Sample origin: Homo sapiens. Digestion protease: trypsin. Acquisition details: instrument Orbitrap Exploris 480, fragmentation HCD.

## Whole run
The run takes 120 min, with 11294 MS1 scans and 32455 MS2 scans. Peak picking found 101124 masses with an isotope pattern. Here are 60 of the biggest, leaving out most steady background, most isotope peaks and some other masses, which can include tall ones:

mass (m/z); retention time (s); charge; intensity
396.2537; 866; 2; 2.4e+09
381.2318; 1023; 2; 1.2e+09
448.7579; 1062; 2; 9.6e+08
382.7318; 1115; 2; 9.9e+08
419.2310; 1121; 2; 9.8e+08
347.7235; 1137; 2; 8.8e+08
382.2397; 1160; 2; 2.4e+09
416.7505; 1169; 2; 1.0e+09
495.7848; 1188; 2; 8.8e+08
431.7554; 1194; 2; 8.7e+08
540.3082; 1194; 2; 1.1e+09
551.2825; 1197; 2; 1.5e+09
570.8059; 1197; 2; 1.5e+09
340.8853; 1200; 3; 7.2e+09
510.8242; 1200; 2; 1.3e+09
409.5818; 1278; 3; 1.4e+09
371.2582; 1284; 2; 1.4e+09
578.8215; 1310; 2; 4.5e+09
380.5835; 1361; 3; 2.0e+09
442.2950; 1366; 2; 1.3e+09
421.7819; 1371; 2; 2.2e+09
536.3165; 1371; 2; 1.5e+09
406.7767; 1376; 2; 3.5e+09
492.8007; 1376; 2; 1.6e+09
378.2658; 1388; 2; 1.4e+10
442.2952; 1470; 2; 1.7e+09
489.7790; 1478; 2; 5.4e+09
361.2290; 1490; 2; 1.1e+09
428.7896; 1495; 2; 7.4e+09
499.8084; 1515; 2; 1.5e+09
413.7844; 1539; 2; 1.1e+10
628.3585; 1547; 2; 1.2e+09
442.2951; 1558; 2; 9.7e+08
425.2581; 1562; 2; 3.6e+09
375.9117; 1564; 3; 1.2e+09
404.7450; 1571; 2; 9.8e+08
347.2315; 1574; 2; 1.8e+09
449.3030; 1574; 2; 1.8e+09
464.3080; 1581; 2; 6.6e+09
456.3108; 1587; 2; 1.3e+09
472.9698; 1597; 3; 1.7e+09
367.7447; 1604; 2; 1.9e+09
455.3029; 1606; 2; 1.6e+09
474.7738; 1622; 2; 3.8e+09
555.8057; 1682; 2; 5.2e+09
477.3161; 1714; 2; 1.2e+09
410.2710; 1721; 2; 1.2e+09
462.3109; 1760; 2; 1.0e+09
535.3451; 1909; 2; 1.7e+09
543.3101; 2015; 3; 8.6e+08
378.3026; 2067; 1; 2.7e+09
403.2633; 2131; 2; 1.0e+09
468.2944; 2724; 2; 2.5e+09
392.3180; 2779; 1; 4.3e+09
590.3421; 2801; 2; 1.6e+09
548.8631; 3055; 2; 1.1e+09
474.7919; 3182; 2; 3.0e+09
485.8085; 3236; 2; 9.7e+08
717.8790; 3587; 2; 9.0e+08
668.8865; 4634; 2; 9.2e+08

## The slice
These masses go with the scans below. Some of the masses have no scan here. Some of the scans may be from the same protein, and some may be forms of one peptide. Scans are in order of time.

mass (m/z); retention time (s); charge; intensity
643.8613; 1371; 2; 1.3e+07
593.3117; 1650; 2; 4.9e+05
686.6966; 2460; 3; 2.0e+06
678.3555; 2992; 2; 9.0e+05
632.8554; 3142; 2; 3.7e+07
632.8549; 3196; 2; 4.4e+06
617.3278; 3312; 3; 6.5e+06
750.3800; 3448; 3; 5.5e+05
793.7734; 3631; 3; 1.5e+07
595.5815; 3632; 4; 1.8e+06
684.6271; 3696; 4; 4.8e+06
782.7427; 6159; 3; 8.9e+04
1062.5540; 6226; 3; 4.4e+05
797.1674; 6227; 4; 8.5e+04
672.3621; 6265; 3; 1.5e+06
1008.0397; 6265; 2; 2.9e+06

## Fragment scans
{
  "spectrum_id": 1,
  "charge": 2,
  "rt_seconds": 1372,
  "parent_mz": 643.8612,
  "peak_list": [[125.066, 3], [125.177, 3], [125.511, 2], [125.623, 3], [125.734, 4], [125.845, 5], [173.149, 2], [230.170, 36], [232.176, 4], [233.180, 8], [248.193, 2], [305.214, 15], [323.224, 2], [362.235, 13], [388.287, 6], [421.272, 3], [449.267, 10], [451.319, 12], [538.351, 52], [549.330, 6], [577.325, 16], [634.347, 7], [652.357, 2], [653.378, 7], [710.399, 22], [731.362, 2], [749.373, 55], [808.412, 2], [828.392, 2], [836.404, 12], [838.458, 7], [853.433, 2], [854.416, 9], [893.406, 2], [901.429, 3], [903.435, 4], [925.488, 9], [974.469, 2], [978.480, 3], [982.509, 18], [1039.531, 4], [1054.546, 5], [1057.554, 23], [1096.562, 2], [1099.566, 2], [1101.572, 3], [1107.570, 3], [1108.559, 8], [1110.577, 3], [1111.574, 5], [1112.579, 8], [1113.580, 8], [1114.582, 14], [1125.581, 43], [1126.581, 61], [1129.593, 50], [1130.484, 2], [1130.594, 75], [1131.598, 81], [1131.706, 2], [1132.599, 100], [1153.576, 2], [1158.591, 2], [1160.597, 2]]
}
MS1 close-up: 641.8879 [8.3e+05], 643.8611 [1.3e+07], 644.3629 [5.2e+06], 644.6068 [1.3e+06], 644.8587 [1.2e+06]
Ions assigned: y1 +K(tmtpro) at 451.319 | y2 +S at 538.351 | y3 +D at 653.378 | y4 +G at 710.399 | y5 +Q at 838.458 | y6 +S at 925.488 | b1 +(tmtpro)-G at 362.235 | b2 +S at 449.267 | b3 +Q at 577.325 | b4 +G at 634.347 | b5 +D at 749.373 | b6 +S at 836.404 | b5-18 at 731.362 | a2 at 421.272 | a3 at 549.330 | a6 at 808.412 | intact tag at 305.214
Putative IDs:
  (tmtpro)-GSQGDSK(tmtpro) (firm)

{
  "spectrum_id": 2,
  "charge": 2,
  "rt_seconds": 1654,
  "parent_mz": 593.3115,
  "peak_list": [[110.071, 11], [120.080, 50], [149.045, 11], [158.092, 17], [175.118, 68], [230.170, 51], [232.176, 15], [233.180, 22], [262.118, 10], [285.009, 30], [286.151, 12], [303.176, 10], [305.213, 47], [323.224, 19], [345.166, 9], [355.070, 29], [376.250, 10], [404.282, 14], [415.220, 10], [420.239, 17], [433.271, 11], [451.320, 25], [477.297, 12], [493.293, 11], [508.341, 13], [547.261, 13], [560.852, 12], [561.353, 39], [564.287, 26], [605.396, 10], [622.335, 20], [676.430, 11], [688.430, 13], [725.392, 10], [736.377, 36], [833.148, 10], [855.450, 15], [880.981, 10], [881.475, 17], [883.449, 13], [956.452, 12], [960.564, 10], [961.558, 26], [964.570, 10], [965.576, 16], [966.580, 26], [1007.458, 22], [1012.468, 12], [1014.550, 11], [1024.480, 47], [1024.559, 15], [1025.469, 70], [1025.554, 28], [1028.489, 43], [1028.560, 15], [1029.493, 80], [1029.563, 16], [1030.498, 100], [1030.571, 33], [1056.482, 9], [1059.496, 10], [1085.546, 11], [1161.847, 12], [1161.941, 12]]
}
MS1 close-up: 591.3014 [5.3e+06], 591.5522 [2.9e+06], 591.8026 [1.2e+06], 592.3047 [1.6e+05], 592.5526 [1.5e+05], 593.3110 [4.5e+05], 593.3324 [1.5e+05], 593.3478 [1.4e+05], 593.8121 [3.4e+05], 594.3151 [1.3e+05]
Ions assigned: y1 +R at 175.118 | y2 +Q at 303.176 | y4 +NF at 564.287 | b2 +(tmtpro)-ST at 493.293 | b3 +E at 622.335 | b4 +N at 736.377 | b5 +F at 883.449 | y1-17 at 158.092 | y2-17 at 286.151 | y4-17 at 547.261 | a5 at 855.450 | imm F at 120.080 | intact tag at 305.213
Putative IDs:
  (tmtpro)-STENFQR (good)

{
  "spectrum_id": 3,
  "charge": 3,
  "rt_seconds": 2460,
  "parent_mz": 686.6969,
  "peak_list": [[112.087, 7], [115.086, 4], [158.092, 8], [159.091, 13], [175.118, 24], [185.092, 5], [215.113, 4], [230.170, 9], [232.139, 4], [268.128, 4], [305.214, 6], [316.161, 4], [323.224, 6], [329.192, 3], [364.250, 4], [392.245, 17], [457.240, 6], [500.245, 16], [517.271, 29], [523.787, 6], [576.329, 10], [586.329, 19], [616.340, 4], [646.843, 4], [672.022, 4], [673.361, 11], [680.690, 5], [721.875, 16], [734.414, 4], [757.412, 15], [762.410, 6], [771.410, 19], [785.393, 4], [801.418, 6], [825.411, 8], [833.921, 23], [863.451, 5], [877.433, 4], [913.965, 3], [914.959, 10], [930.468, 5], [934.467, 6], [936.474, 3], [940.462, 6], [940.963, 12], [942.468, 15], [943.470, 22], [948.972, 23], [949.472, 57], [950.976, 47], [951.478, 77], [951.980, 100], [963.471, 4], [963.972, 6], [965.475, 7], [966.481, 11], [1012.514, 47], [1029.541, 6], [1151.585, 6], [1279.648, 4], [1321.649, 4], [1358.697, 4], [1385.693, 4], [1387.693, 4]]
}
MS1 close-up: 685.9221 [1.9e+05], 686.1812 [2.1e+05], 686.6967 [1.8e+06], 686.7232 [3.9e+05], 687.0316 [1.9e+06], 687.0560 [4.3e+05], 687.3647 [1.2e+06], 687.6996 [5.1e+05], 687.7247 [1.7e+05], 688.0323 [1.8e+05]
Ions assigned: y1 +R at 175.118 | y2 +G at 232.139 | y5 +PST at 517.271 | y6 +V at 616.340 | y7 +G at 673.361 | y8 +Q at 801.418 | y10 +PN at 1012.514 | y14^2 at 785.393 | y15^2 +P at 833.921 | b1 +(tmtpro)-S at 392.245 | b3 +PS at 576.329 | b4 +W at 762.410 | b6^2 +QR at 523.787 | b10^2 at 721.875 | b11^2 +V at 771.410 | b13^2 +PS at 863.451 | y1-17 at 158.092 | y2-17 at 215.113 | y3-17 at 316.161 | y5-17 at 500.245 | y11-17 at 1151.585 | y12-17 at 1279.648 | y15-17^2 at 825.411 | b6-17 at 1029.541 | a1 at 364.250 | a4 at 734.414 | p-18^3 at 680.690 | imm R-17 at 112.087 | imm W at 159.091 | intact tag at 305.214
Putative IDs:
  (tmtpro)-SPSWQRPNQGVPSTGR (firm)

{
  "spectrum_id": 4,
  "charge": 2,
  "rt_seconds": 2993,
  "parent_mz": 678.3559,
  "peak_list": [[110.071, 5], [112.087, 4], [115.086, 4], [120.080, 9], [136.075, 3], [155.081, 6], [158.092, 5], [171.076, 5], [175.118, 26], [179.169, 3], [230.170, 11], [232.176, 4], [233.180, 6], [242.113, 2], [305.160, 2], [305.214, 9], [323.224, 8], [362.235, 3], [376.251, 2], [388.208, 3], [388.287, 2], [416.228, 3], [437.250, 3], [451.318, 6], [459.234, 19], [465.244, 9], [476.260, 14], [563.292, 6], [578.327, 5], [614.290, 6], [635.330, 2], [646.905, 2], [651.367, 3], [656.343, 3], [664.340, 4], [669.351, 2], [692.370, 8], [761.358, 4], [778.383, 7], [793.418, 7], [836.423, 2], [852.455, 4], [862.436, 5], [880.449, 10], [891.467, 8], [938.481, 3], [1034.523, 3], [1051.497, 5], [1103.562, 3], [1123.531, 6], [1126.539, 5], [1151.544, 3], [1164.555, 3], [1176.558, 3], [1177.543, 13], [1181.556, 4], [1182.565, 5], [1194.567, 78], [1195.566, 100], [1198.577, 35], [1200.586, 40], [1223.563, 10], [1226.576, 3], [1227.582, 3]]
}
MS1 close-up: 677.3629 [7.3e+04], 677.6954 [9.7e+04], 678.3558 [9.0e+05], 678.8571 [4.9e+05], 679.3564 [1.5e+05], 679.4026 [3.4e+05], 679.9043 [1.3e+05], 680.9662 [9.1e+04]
Ions assigned: y1 +R at 175.118 | y4 +PGF at 476.260 | y5 +S at 563.292 | y6 +T at 664.340 | y7 +N at 778.383 | y8 +I at 891.467 | b1 +(tmtpro)-C(cam) at 465.244 | b2 +I at 578.327 | b3 +N at 692.370 | b4 +T at 793.418 | b5 +S at 880.449 | b7 +PG at 1034.523 | y1-17 at 158.092 | y2-17 at 305.160 | y4-17 at 459.234 | y7-17 at 761.358 | b5-18 at 862.436 | b8-17 at 1164.555 | a1 at 437.250 | a5 at 852.455 | p-18^2 at 669.351 | internal SPG at 242.113 | imm R-17 at 112.087 | imm F at 120.080 | intact tag at 305.214
Putative IDs:
  (tmtpro)-C(cam)INTSPGFR (firm)

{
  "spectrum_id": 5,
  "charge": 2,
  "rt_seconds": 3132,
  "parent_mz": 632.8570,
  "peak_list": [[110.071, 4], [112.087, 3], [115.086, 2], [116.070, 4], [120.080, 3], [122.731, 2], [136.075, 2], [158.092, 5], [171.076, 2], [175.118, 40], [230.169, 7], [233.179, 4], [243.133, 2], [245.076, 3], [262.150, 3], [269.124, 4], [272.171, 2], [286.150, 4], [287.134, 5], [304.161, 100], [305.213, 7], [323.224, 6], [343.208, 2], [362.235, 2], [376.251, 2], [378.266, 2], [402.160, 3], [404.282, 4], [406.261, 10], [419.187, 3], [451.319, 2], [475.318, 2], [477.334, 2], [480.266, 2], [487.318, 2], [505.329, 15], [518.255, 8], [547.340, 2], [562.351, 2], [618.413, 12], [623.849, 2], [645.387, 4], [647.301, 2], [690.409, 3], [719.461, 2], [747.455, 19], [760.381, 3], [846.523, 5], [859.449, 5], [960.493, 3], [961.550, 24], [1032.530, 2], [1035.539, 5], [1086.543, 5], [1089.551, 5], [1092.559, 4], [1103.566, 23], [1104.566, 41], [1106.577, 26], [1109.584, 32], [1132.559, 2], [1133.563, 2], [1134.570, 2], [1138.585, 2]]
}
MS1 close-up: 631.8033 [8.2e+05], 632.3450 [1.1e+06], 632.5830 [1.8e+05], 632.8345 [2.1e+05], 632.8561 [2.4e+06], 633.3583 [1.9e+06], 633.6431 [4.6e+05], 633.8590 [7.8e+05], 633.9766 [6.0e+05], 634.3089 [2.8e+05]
Ions assigned: y1 +R at 175.118 | y2 +E at 304.161 | y3 +D at 419.187 | y4 +V at 518.255 | y5 +E at 647.301 | y6 +I at 760.381 | y7 +V at 859.449 | b1 +(tmtpro)-T at 406.261 | b2 +V at 505.329 | b3 +I at 618.413 | b4 +E at 747.455 | b5 +V at 846.523 | b6 +D at 961.550 | y1-17 at 158.092 | y2-18 at 286.150 | y2-17 at 287.134 | y3-17 at 402.160 | b2-18 at 487.318 | a1 at 378.266 | a2 at 477.334 | a4 at 719.461 | p-18^2 at 623.849 | internal IE at 243.133 | internal DE at 245.076 | imm R-17 at 112.087 | intact tag at 305.213
Putative IDs:
  (tmtpro)-TVIEVDER (firm)

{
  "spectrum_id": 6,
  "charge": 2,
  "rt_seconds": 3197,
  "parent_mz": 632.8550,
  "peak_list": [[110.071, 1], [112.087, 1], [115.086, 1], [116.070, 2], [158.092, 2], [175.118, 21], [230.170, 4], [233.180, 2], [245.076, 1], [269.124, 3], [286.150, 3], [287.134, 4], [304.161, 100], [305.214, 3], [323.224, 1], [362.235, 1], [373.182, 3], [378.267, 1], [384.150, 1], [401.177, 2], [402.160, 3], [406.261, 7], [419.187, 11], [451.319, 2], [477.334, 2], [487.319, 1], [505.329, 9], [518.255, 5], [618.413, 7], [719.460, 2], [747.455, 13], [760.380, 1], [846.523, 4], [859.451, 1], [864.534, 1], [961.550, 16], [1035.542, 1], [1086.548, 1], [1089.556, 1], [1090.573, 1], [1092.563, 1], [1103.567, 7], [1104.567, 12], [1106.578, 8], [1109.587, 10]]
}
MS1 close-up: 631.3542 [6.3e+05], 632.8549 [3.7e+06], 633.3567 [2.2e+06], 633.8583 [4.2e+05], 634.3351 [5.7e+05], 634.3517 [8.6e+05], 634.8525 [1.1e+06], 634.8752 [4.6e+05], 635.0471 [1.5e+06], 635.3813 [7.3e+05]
The same precursor as scan 5. Recurring here: that scan's b5, b6, y1, y2, y3, y4, y6 and y7.
Ions assigned: y1 +R at 175.118 | y2 +E at 304.161 | y3 +D at 419.187 | y4 +V at 518.255 | y6 +IE at 760.380 | y7 +V at 859.451 | b1 +(tmtpro)-T at 406.261 | b2 +V at 505.329 | b3 +I at 618.413 | b4 +E at 747.455 | b5 +V at 846.523 | b6 +D at 961.550 | y1-17 at 158.092 | y2-18 at 286.150 | y2-17 at 287.134 | y3-18 at 401.177 | y3-17 at 402.160 | b2-18 at 487.319 | a1 at 378.267 | a2 at 477.334 | a4 at 719.460 | internal DE at 245.076 | imm R-17 at 112.087 | intact tag at 305.214
Putative IDs:
  (tmtpro)-TVIEVDER (firm)

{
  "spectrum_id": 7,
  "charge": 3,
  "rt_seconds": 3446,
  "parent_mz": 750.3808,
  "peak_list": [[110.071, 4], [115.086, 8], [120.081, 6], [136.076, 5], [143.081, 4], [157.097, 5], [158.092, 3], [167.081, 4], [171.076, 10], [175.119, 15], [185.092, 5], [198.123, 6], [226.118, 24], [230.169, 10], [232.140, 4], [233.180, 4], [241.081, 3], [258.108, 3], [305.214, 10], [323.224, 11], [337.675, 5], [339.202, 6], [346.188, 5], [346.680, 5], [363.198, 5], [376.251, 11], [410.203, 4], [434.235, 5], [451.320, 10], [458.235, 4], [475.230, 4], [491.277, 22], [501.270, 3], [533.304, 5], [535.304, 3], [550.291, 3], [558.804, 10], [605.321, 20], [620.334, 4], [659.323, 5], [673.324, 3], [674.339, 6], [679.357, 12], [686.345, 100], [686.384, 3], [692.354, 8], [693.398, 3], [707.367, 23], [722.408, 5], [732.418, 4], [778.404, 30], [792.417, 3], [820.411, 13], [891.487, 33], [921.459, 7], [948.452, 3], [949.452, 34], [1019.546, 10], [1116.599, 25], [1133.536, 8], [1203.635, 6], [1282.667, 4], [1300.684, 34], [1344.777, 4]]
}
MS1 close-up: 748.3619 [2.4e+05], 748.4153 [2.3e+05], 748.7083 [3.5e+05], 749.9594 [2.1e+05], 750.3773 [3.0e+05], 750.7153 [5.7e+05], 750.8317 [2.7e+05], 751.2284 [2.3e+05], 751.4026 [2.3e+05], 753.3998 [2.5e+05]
Ions assigned: y1 +R at 175.119 | y3 +ST at 363.198 | y4 +A at 434.235 | y5 +V at 533.304 | y6 +S at 620.334 | y7 +S at 707.367 | y8 +A at 778.404 | y9 +L at 891.487 | y10 +Q at 1019.546 | y11 +P at 1116.599 | y11^2 at 558.804 | y12 +S at 1203.635 | y13 +P at 1300.684 | b1 +(tmtpro)-A at 376.251 | b2 +N(deam) at 491.277 | b3 +N at 605.321 | b4 +S at 692.354 | b5 +Q at 820.411 | b6 +E at 949.452 | b8 +PS at 1133.536 | y1-17 at 158.092 | y10-18^2 at 501.270 | y11-17^2 at 550.291 | y13-18 at 1282.667 | b4-18 at 674.339 | a5 at 792.417 | a6 at 921.459 | internal PS-28 at 157.097 | internal PS-18 at 167.081 | internal PS at 185.092 | internal PQ-28 at 198.123 | internal PQ at 226.118 | internal QE at 258.108 | internal PQL at 339.202 | internal PSPQ at 410.203 | intact tag at 305.214
Putative IDs:
  (tmtpro)-AN(deam)NSQEPSPQLASSVASTR (good)

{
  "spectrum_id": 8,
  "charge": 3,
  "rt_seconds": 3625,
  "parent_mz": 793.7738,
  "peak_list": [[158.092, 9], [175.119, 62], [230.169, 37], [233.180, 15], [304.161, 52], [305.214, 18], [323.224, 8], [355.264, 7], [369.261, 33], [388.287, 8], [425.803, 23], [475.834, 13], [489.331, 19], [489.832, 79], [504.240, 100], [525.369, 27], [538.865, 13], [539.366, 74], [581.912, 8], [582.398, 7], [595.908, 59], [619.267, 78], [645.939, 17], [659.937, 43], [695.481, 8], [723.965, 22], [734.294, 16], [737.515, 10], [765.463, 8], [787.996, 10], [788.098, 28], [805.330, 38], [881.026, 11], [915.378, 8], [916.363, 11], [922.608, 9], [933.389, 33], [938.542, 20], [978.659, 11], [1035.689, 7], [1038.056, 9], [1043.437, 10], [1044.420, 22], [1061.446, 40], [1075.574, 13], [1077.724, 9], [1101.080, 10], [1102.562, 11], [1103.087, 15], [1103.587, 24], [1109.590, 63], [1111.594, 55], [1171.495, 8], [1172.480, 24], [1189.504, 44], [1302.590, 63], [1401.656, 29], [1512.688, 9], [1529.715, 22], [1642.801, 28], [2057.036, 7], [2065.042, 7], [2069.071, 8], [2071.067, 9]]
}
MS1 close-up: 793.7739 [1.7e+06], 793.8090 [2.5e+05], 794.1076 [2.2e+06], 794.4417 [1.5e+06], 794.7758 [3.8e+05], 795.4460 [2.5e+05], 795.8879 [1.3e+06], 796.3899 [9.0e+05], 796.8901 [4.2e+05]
Ions assigned: y1 +R at 175.119 | y2 +E at 304.161 | y4 +AE at 504.240 | y5 +D at 619.267 | y6 +D at 734.294 | y7 +A at 805.330 | y8 +Q at 933.389 | y9 +Q at 1061.446 | y10 +Q at 1189.504 | y11 +L at 1302.590 | y12 +V at 1401.656 | y13 +Q at 1529.715 | y14 +I at 1642.801 | b1 +(tmtpro)-K(tmtpro) at 737.515 | b1^2 at 369.261 | b2^2 +I at 425.803 | b3 +Q at 978.659 | b3^2 at 489.832 | b4 +V at 1077.724 | b4^2 at 539.366 | b5^2 +L at 595.908 | b6^2 +Q at 659.937 | b7^2 +Q at 723.965 | b8^2 +Q at 787.996 | b10^2 +AD at 881.026 | b11^2 +D at 938.542 | y1-17 at 158.092 | y8-18 at 915.378 | y8-17 at 916.363 | y9-18 at 1043.437 | y9-17 at 1044.420 | y10-18 at 1171.495 | y10-17 at 1172.480 | y13-17 at 1512.688 | p-17^3 at 788.098 | intact tag at 305.214
Putative IDs:
  (tmtpro)-K(tmtpro)IQVLQQQADDAEER (firm)

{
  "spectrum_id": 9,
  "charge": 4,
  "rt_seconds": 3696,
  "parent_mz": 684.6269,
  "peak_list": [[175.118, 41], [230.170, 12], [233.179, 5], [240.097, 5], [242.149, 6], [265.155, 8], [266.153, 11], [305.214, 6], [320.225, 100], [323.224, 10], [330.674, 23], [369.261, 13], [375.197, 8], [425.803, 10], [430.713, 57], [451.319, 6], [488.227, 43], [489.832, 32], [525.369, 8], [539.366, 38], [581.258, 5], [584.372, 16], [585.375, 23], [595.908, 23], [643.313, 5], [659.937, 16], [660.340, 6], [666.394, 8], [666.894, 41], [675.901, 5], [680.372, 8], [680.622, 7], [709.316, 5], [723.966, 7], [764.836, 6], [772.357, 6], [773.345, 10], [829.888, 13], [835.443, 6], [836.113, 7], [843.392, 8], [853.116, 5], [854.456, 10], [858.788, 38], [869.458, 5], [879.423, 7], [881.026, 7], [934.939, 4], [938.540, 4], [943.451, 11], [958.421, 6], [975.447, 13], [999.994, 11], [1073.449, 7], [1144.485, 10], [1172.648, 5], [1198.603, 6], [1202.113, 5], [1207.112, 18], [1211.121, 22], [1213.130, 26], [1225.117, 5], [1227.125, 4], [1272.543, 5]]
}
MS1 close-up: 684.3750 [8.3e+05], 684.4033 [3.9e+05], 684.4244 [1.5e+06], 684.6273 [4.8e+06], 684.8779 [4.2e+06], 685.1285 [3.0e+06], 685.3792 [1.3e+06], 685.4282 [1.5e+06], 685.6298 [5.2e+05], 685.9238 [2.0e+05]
Compared with scan 8, this peptide measures about 356.18 Da heavier. The peaks in common include scan 8's b3^2, b4^2, b5^2, b6^2, b7^2, b10^2, b11^2 and y1. Shifted by that mass: scan 8's y2 to 660.340 (y5 here), y5 to 975.447 (y8 here).
Ions assigned: y1 +R at 175.118 | y3 +AE at 375.197 | y4^2 +R at 266.153 | y5 +E at 660.340 | y5^2 at 330.674 | y7^2 +AE at 430.713 | y8 +D at 975.447 | y8^2 at 488.227 | y10^2 +AD at 581.258 | y12^2 +QQ at 709.316 | y13^2 +Q at 773.345 | y14^2 +L at 829.888 | y15^2 +V at 879.423 | y16^2 +Q at 943.451 | y17^2 +I at 999.994 | b1^2 +(tmtpro)-K(tmtpro) at 369.261 | b2^2 +I at 425.803 | b3^2 +Q at 489.832 | b4^2 +V at 539.366 | b5^2 +L at 595.908 | b6^2 +Q at 659.937 | b7^2 +Q at 723.966 | b10^2 +QAD at 881.026 | b11^2 +D at 938.540 | b17^3 at 854.456 | y5-17 at 643.313 | y6-17 at 772.357 | y7-17 at 843.392 | y8-17 at 958.421 | y9-17 at 1073.449 | y10-17 at 1144.485 | y11-17 at 1272.543 | y13-17^2 at 764.836 | y16-17^2 at 934.939 | b15-17^2 at 1172.648 | p-17^4 at 680.372 | internal IQ at 242.149 | intact tag at 305.214 | p-17^4 iso1 at 680.622
Putative IDs:
  (tmtpro)-K(tmtpro)IQVLQQQADDAEERAER (firm)

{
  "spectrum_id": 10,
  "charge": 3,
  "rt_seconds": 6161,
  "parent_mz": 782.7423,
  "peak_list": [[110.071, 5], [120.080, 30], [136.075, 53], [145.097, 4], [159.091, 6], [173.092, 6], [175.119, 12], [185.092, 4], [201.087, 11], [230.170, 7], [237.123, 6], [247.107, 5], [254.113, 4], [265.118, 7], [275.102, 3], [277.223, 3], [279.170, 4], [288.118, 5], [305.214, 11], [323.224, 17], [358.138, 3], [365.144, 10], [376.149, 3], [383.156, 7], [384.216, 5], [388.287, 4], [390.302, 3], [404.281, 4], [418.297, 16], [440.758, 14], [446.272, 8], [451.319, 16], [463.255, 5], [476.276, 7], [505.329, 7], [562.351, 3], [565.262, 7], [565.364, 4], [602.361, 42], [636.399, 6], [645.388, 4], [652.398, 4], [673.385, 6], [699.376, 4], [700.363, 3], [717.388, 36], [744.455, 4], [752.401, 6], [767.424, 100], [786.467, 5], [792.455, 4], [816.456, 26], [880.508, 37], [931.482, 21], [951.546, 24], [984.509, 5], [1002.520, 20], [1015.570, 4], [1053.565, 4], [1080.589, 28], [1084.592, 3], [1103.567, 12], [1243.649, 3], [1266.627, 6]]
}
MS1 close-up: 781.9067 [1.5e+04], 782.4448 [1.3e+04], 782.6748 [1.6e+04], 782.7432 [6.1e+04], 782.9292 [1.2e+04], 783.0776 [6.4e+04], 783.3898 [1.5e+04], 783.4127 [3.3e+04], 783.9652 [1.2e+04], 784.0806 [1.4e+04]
Ions assigned: y1 +R at 175.119 | y4 +GTL at 446.272 | y6 +GV at 602.361 | y7 +D at 717.388 | y8 +V at 816.456 | y9 +D at 931.482 | y10 +A at 1002.520 | y11 +T at 1103.567 | y12 +Y at 1266.627 | b1 +(tmtpro)-I at 418.297 | b2 +S at 505.329 | b3 +F at 652.398 | b4 +D at 767.424 | b5 +L at 880.508 | b6 +A at 951.546 | b7 +E at 1080.589 | b8 +Y at 1243.649 | y7-18 at 699.376 | y7-17 at 700.363 | y10-18 at 984.509 | a1 at 390.302 | internal TA-28 at 145.097 | internal TA at 173.092 | internal AE at 201.087 | internal YT-28 at 237.123 | internal YT-18 at 247.107 | internal YT at 265.118 | internal TAD at 288.118 | imm F at 120.080 | imm Y at 136.075 | intact tag at 305.214
Putative IDs:
  (tmtpro)-ISFDLAEYTADVDGVGTLR (firm)

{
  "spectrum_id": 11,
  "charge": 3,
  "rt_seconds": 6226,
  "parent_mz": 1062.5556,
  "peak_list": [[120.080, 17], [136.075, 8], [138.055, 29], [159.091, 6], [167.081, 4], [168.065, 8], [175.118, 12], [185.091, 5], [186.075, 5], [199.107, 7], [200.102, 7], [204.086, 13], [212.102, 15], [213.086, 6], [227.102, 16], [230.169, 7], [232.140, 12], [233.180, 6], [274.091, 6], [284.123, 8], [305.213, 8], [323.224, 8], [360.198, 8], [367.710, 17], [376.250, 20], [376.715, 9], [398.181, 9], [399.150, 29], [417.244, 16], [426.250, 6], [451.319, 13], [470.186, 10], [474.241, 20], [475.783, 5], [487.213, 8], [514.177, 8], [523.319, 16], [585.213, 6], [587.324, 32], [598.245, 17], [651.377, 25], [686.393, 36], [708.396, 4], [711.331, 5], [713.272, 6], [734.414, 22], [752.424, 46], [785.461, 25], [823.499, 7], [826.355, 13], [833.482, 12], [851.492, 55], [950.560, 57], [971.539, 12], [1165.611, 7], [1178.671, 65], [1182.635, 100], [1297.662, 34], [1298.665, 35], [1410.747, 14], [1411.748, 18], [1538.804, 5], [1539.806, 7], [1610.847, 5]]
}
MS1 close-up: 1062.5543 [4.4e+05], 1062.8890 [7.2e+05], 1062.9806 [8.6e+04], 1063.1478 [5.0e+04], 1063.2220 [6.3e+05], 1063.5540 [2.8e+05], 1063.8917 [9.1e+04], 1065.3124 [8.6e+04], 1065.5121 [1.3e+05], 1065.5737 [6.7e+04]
Ions assigned: y1 +R at 175.118 | y2 +G at 232.140 | y3 +Q at 360.198 | y4 +N at 474.241 | y5 +L at 587.324 | y6 +V at 686.393 | y7 +V at 785.461 | y8 +W at 971.539 | y10 +PN at 1182.635 | y11 +D at 1297.662 | y12 +I at 1410.747 | y13 +Q at 1538.804 | b1 +(tmtpro)-A at 376.250 | b2 +F at 523.319 | b3 +Q at 651.377 | b4 +T at 752.424 | b5 +V at 851.492 | b6 +V at 950.560 | b8 +LD at 1178.671 | y10-17 at 1165.611 | b4-18 at 734.414 | b5-18 at 833.482 | a5 at 823.499 | internal DP-28 at 185.091 | internal PE-28 at 199.107 | internal AQ at 200.102 | internal PN at 212.102 | internal DP at 213.086 | internal PE at 227.102 | internal PEG at 284.123 | internal PNW at 398.181 | internal DPEG at 399.150 | internal PEGDA at 470.186 | internal PEGDAQ at 598.245 | imm F at 120.080 | imm W at 159.091 | intact tag at 305.213 | y11 iso1 at 1298.665 | y12 iso1 at 1411.748 | y13 iso1 at 1539.806
Putative IDs:
  (tmtpro)-AFQTVVLDPEGDAQIDPNWVVLNQGR (firm)

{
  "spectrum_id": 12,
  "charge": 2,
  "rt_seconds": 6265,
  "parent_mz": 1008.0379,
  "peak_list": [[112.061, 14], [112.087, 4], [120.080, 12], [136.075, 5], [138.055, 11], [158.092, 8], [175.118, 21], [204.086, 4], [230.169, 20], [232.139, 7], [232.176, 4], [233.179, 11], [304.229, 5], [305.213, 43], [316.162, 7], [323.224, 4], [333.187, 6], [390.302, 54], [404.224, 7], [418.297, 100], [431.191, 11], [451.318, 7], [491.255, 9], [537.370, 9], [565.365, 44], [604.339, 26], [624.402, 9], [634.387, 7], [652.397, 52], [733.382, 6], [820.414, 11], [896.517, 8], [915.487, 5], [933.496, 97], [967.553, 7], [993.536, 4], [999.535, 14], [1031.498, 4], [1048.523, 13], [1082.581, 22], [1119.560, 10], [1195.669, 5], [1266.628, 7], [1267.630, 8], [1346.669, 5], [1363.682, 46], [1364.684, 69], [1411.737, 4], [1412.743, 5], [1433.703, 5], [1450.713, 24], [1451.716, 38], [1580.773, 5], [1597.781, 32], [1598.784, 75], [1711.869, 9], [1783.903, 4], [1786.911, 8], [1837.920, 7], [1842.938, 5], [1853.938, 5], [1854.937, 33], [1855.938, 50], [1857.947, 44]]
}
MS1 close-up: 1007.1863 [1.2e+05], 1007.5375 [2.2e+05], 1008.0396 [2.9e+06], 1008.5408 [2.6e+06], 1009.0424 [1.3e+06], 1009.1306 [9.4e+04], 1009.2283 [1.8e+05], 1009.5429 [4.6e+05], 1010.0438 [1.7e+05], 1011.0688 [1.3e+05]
Ions assigned: y1 +R at 175.118 | y2 +G at 232.139 | y3 +T at 333.187 | y4 +A at 404.224 | y5 +S at 491.255 | y6 +L at 604.339 | y7 +E at 733.382 | y8 +S at 820.414 | y9 +L at 933.496 | y10 +D at 1048.523 | y11 +A at 1119.560 | y12 +F at 1266.628 | y13 +P at 1363.682 | y14 +S at 1450.713 | y15 +F at 1597.781 | b1 +(tmtpro)-I at 418.297 | b2 +F at 565.365 | b3 +S at 652.397 | b5 +PF at 896.517 | b6 +A at 967.553 | b7 +D at 1082.581 | b8 +L at 1195.669 | b10 +SE at 1411.737 | y1-17 at 158.092 | y3-17 at 316.162 | y9-18 at 915.487 | y10-17 at 1031.498 | b3-18 at 634.387 | a1 at 390.302 | a2 at 537.370 | a3 at 624.402 | internal PFAD at 431.191 | imm R-17 at 112.087 | imm F at 120.080 | intact tag at 305.213 | y12 iso1 at 1267.630 | y13 iso1 at 1364.684 | b10 iso1 at 1412.743 | y14 iso1 at 1451.716
Putative IDs:
  (tmtpro)-IFSPFADLSELSATGR (firm)

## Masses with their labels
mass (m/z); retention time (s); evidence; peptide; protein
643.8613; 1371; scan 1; (tmtpro)-GSQGDSK(tmtpro); PDLIM5 (or a close relative)
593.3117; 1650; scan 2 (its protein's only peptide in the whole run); (tmtpro)-STENFQR; A2ML1 (rests on one peptide)
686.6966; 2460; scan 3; (tmtpro)-SPSWQRPNQGVPSTGR; PDLIM5
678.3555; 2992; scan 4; (tmtpro)-C(cam)INTSPGFR; COMP
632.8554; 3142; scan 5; (tmtpro)-TVIEVDER; SERPINA10
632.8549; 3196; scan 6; (tmtpro)-TVIEVDER; SERPINA10
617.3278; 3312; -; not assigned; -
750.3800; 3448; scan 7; (tmtpro)-AN(deam)NSQEPSPQLASSVASTR; PDLIM5
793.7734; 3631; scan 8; (tmtpro)-K(tmtpro)IQVLQQQADDAEER; TPM3 (or a close relative)
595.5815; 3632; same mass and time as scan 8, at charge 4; (tmtpro)-K(tmtpro)IQVLQQQADDAEER; TPM3 (or a close relative)
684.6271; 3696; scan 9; (tmtpro)-K(tmtpro)IQVLQQQADDAEERAER; TPM3 (or a close relative)
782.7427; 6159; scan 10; (tmtpro)-ISFDLAEYTADVDGVGTLR; GMDS
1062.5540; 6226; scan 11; (tmtpro)-AFQTVVLDPEGDAQIDPNWVVLNQGR; COMP
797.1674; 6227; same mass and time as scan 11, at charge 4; (tmtpro)-AFQTVVLDPEGDAQIDPNWVVLNQGR; COMP
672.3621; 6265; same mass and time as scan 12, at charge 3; (tmtpro)-IFSPFADLSELSATGR; SERPINA10
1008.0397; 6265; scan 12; (tmtpro)-IFSPFADLSELSATGR; SERPINA10

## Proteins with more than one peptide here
- Scans 1, 3 and 7: 3 peptides of PDZ and LIM domain protein 5 (PDLIM5, Q96HC4). These scans cover residues 227-233, 306-324 and 360-375 of its 596 residues. 1 of the peptides could also come from a close relative.
- Scans 4 and 11: 2 peptides of Cartilage oligomeric matrix protein (COMP, P49747). These scans cover residues 142-150 and 533-558 of its 757 residues.
- Scans 5, 6 and 12: 2 peptides of Protein Z-dependent protease inhibitor (SERPINA10, Q9UK55). These scans cover residues 360-375 and 386-393 of its 444 residues.
- Scans 8 and 9: 2 peptides of Isoform 2 of Tropomyosin alpha-3 chain (TPM3, P06753-2). These scans cover residues 13-30 of its 248 residues. Each could also come from a close relative.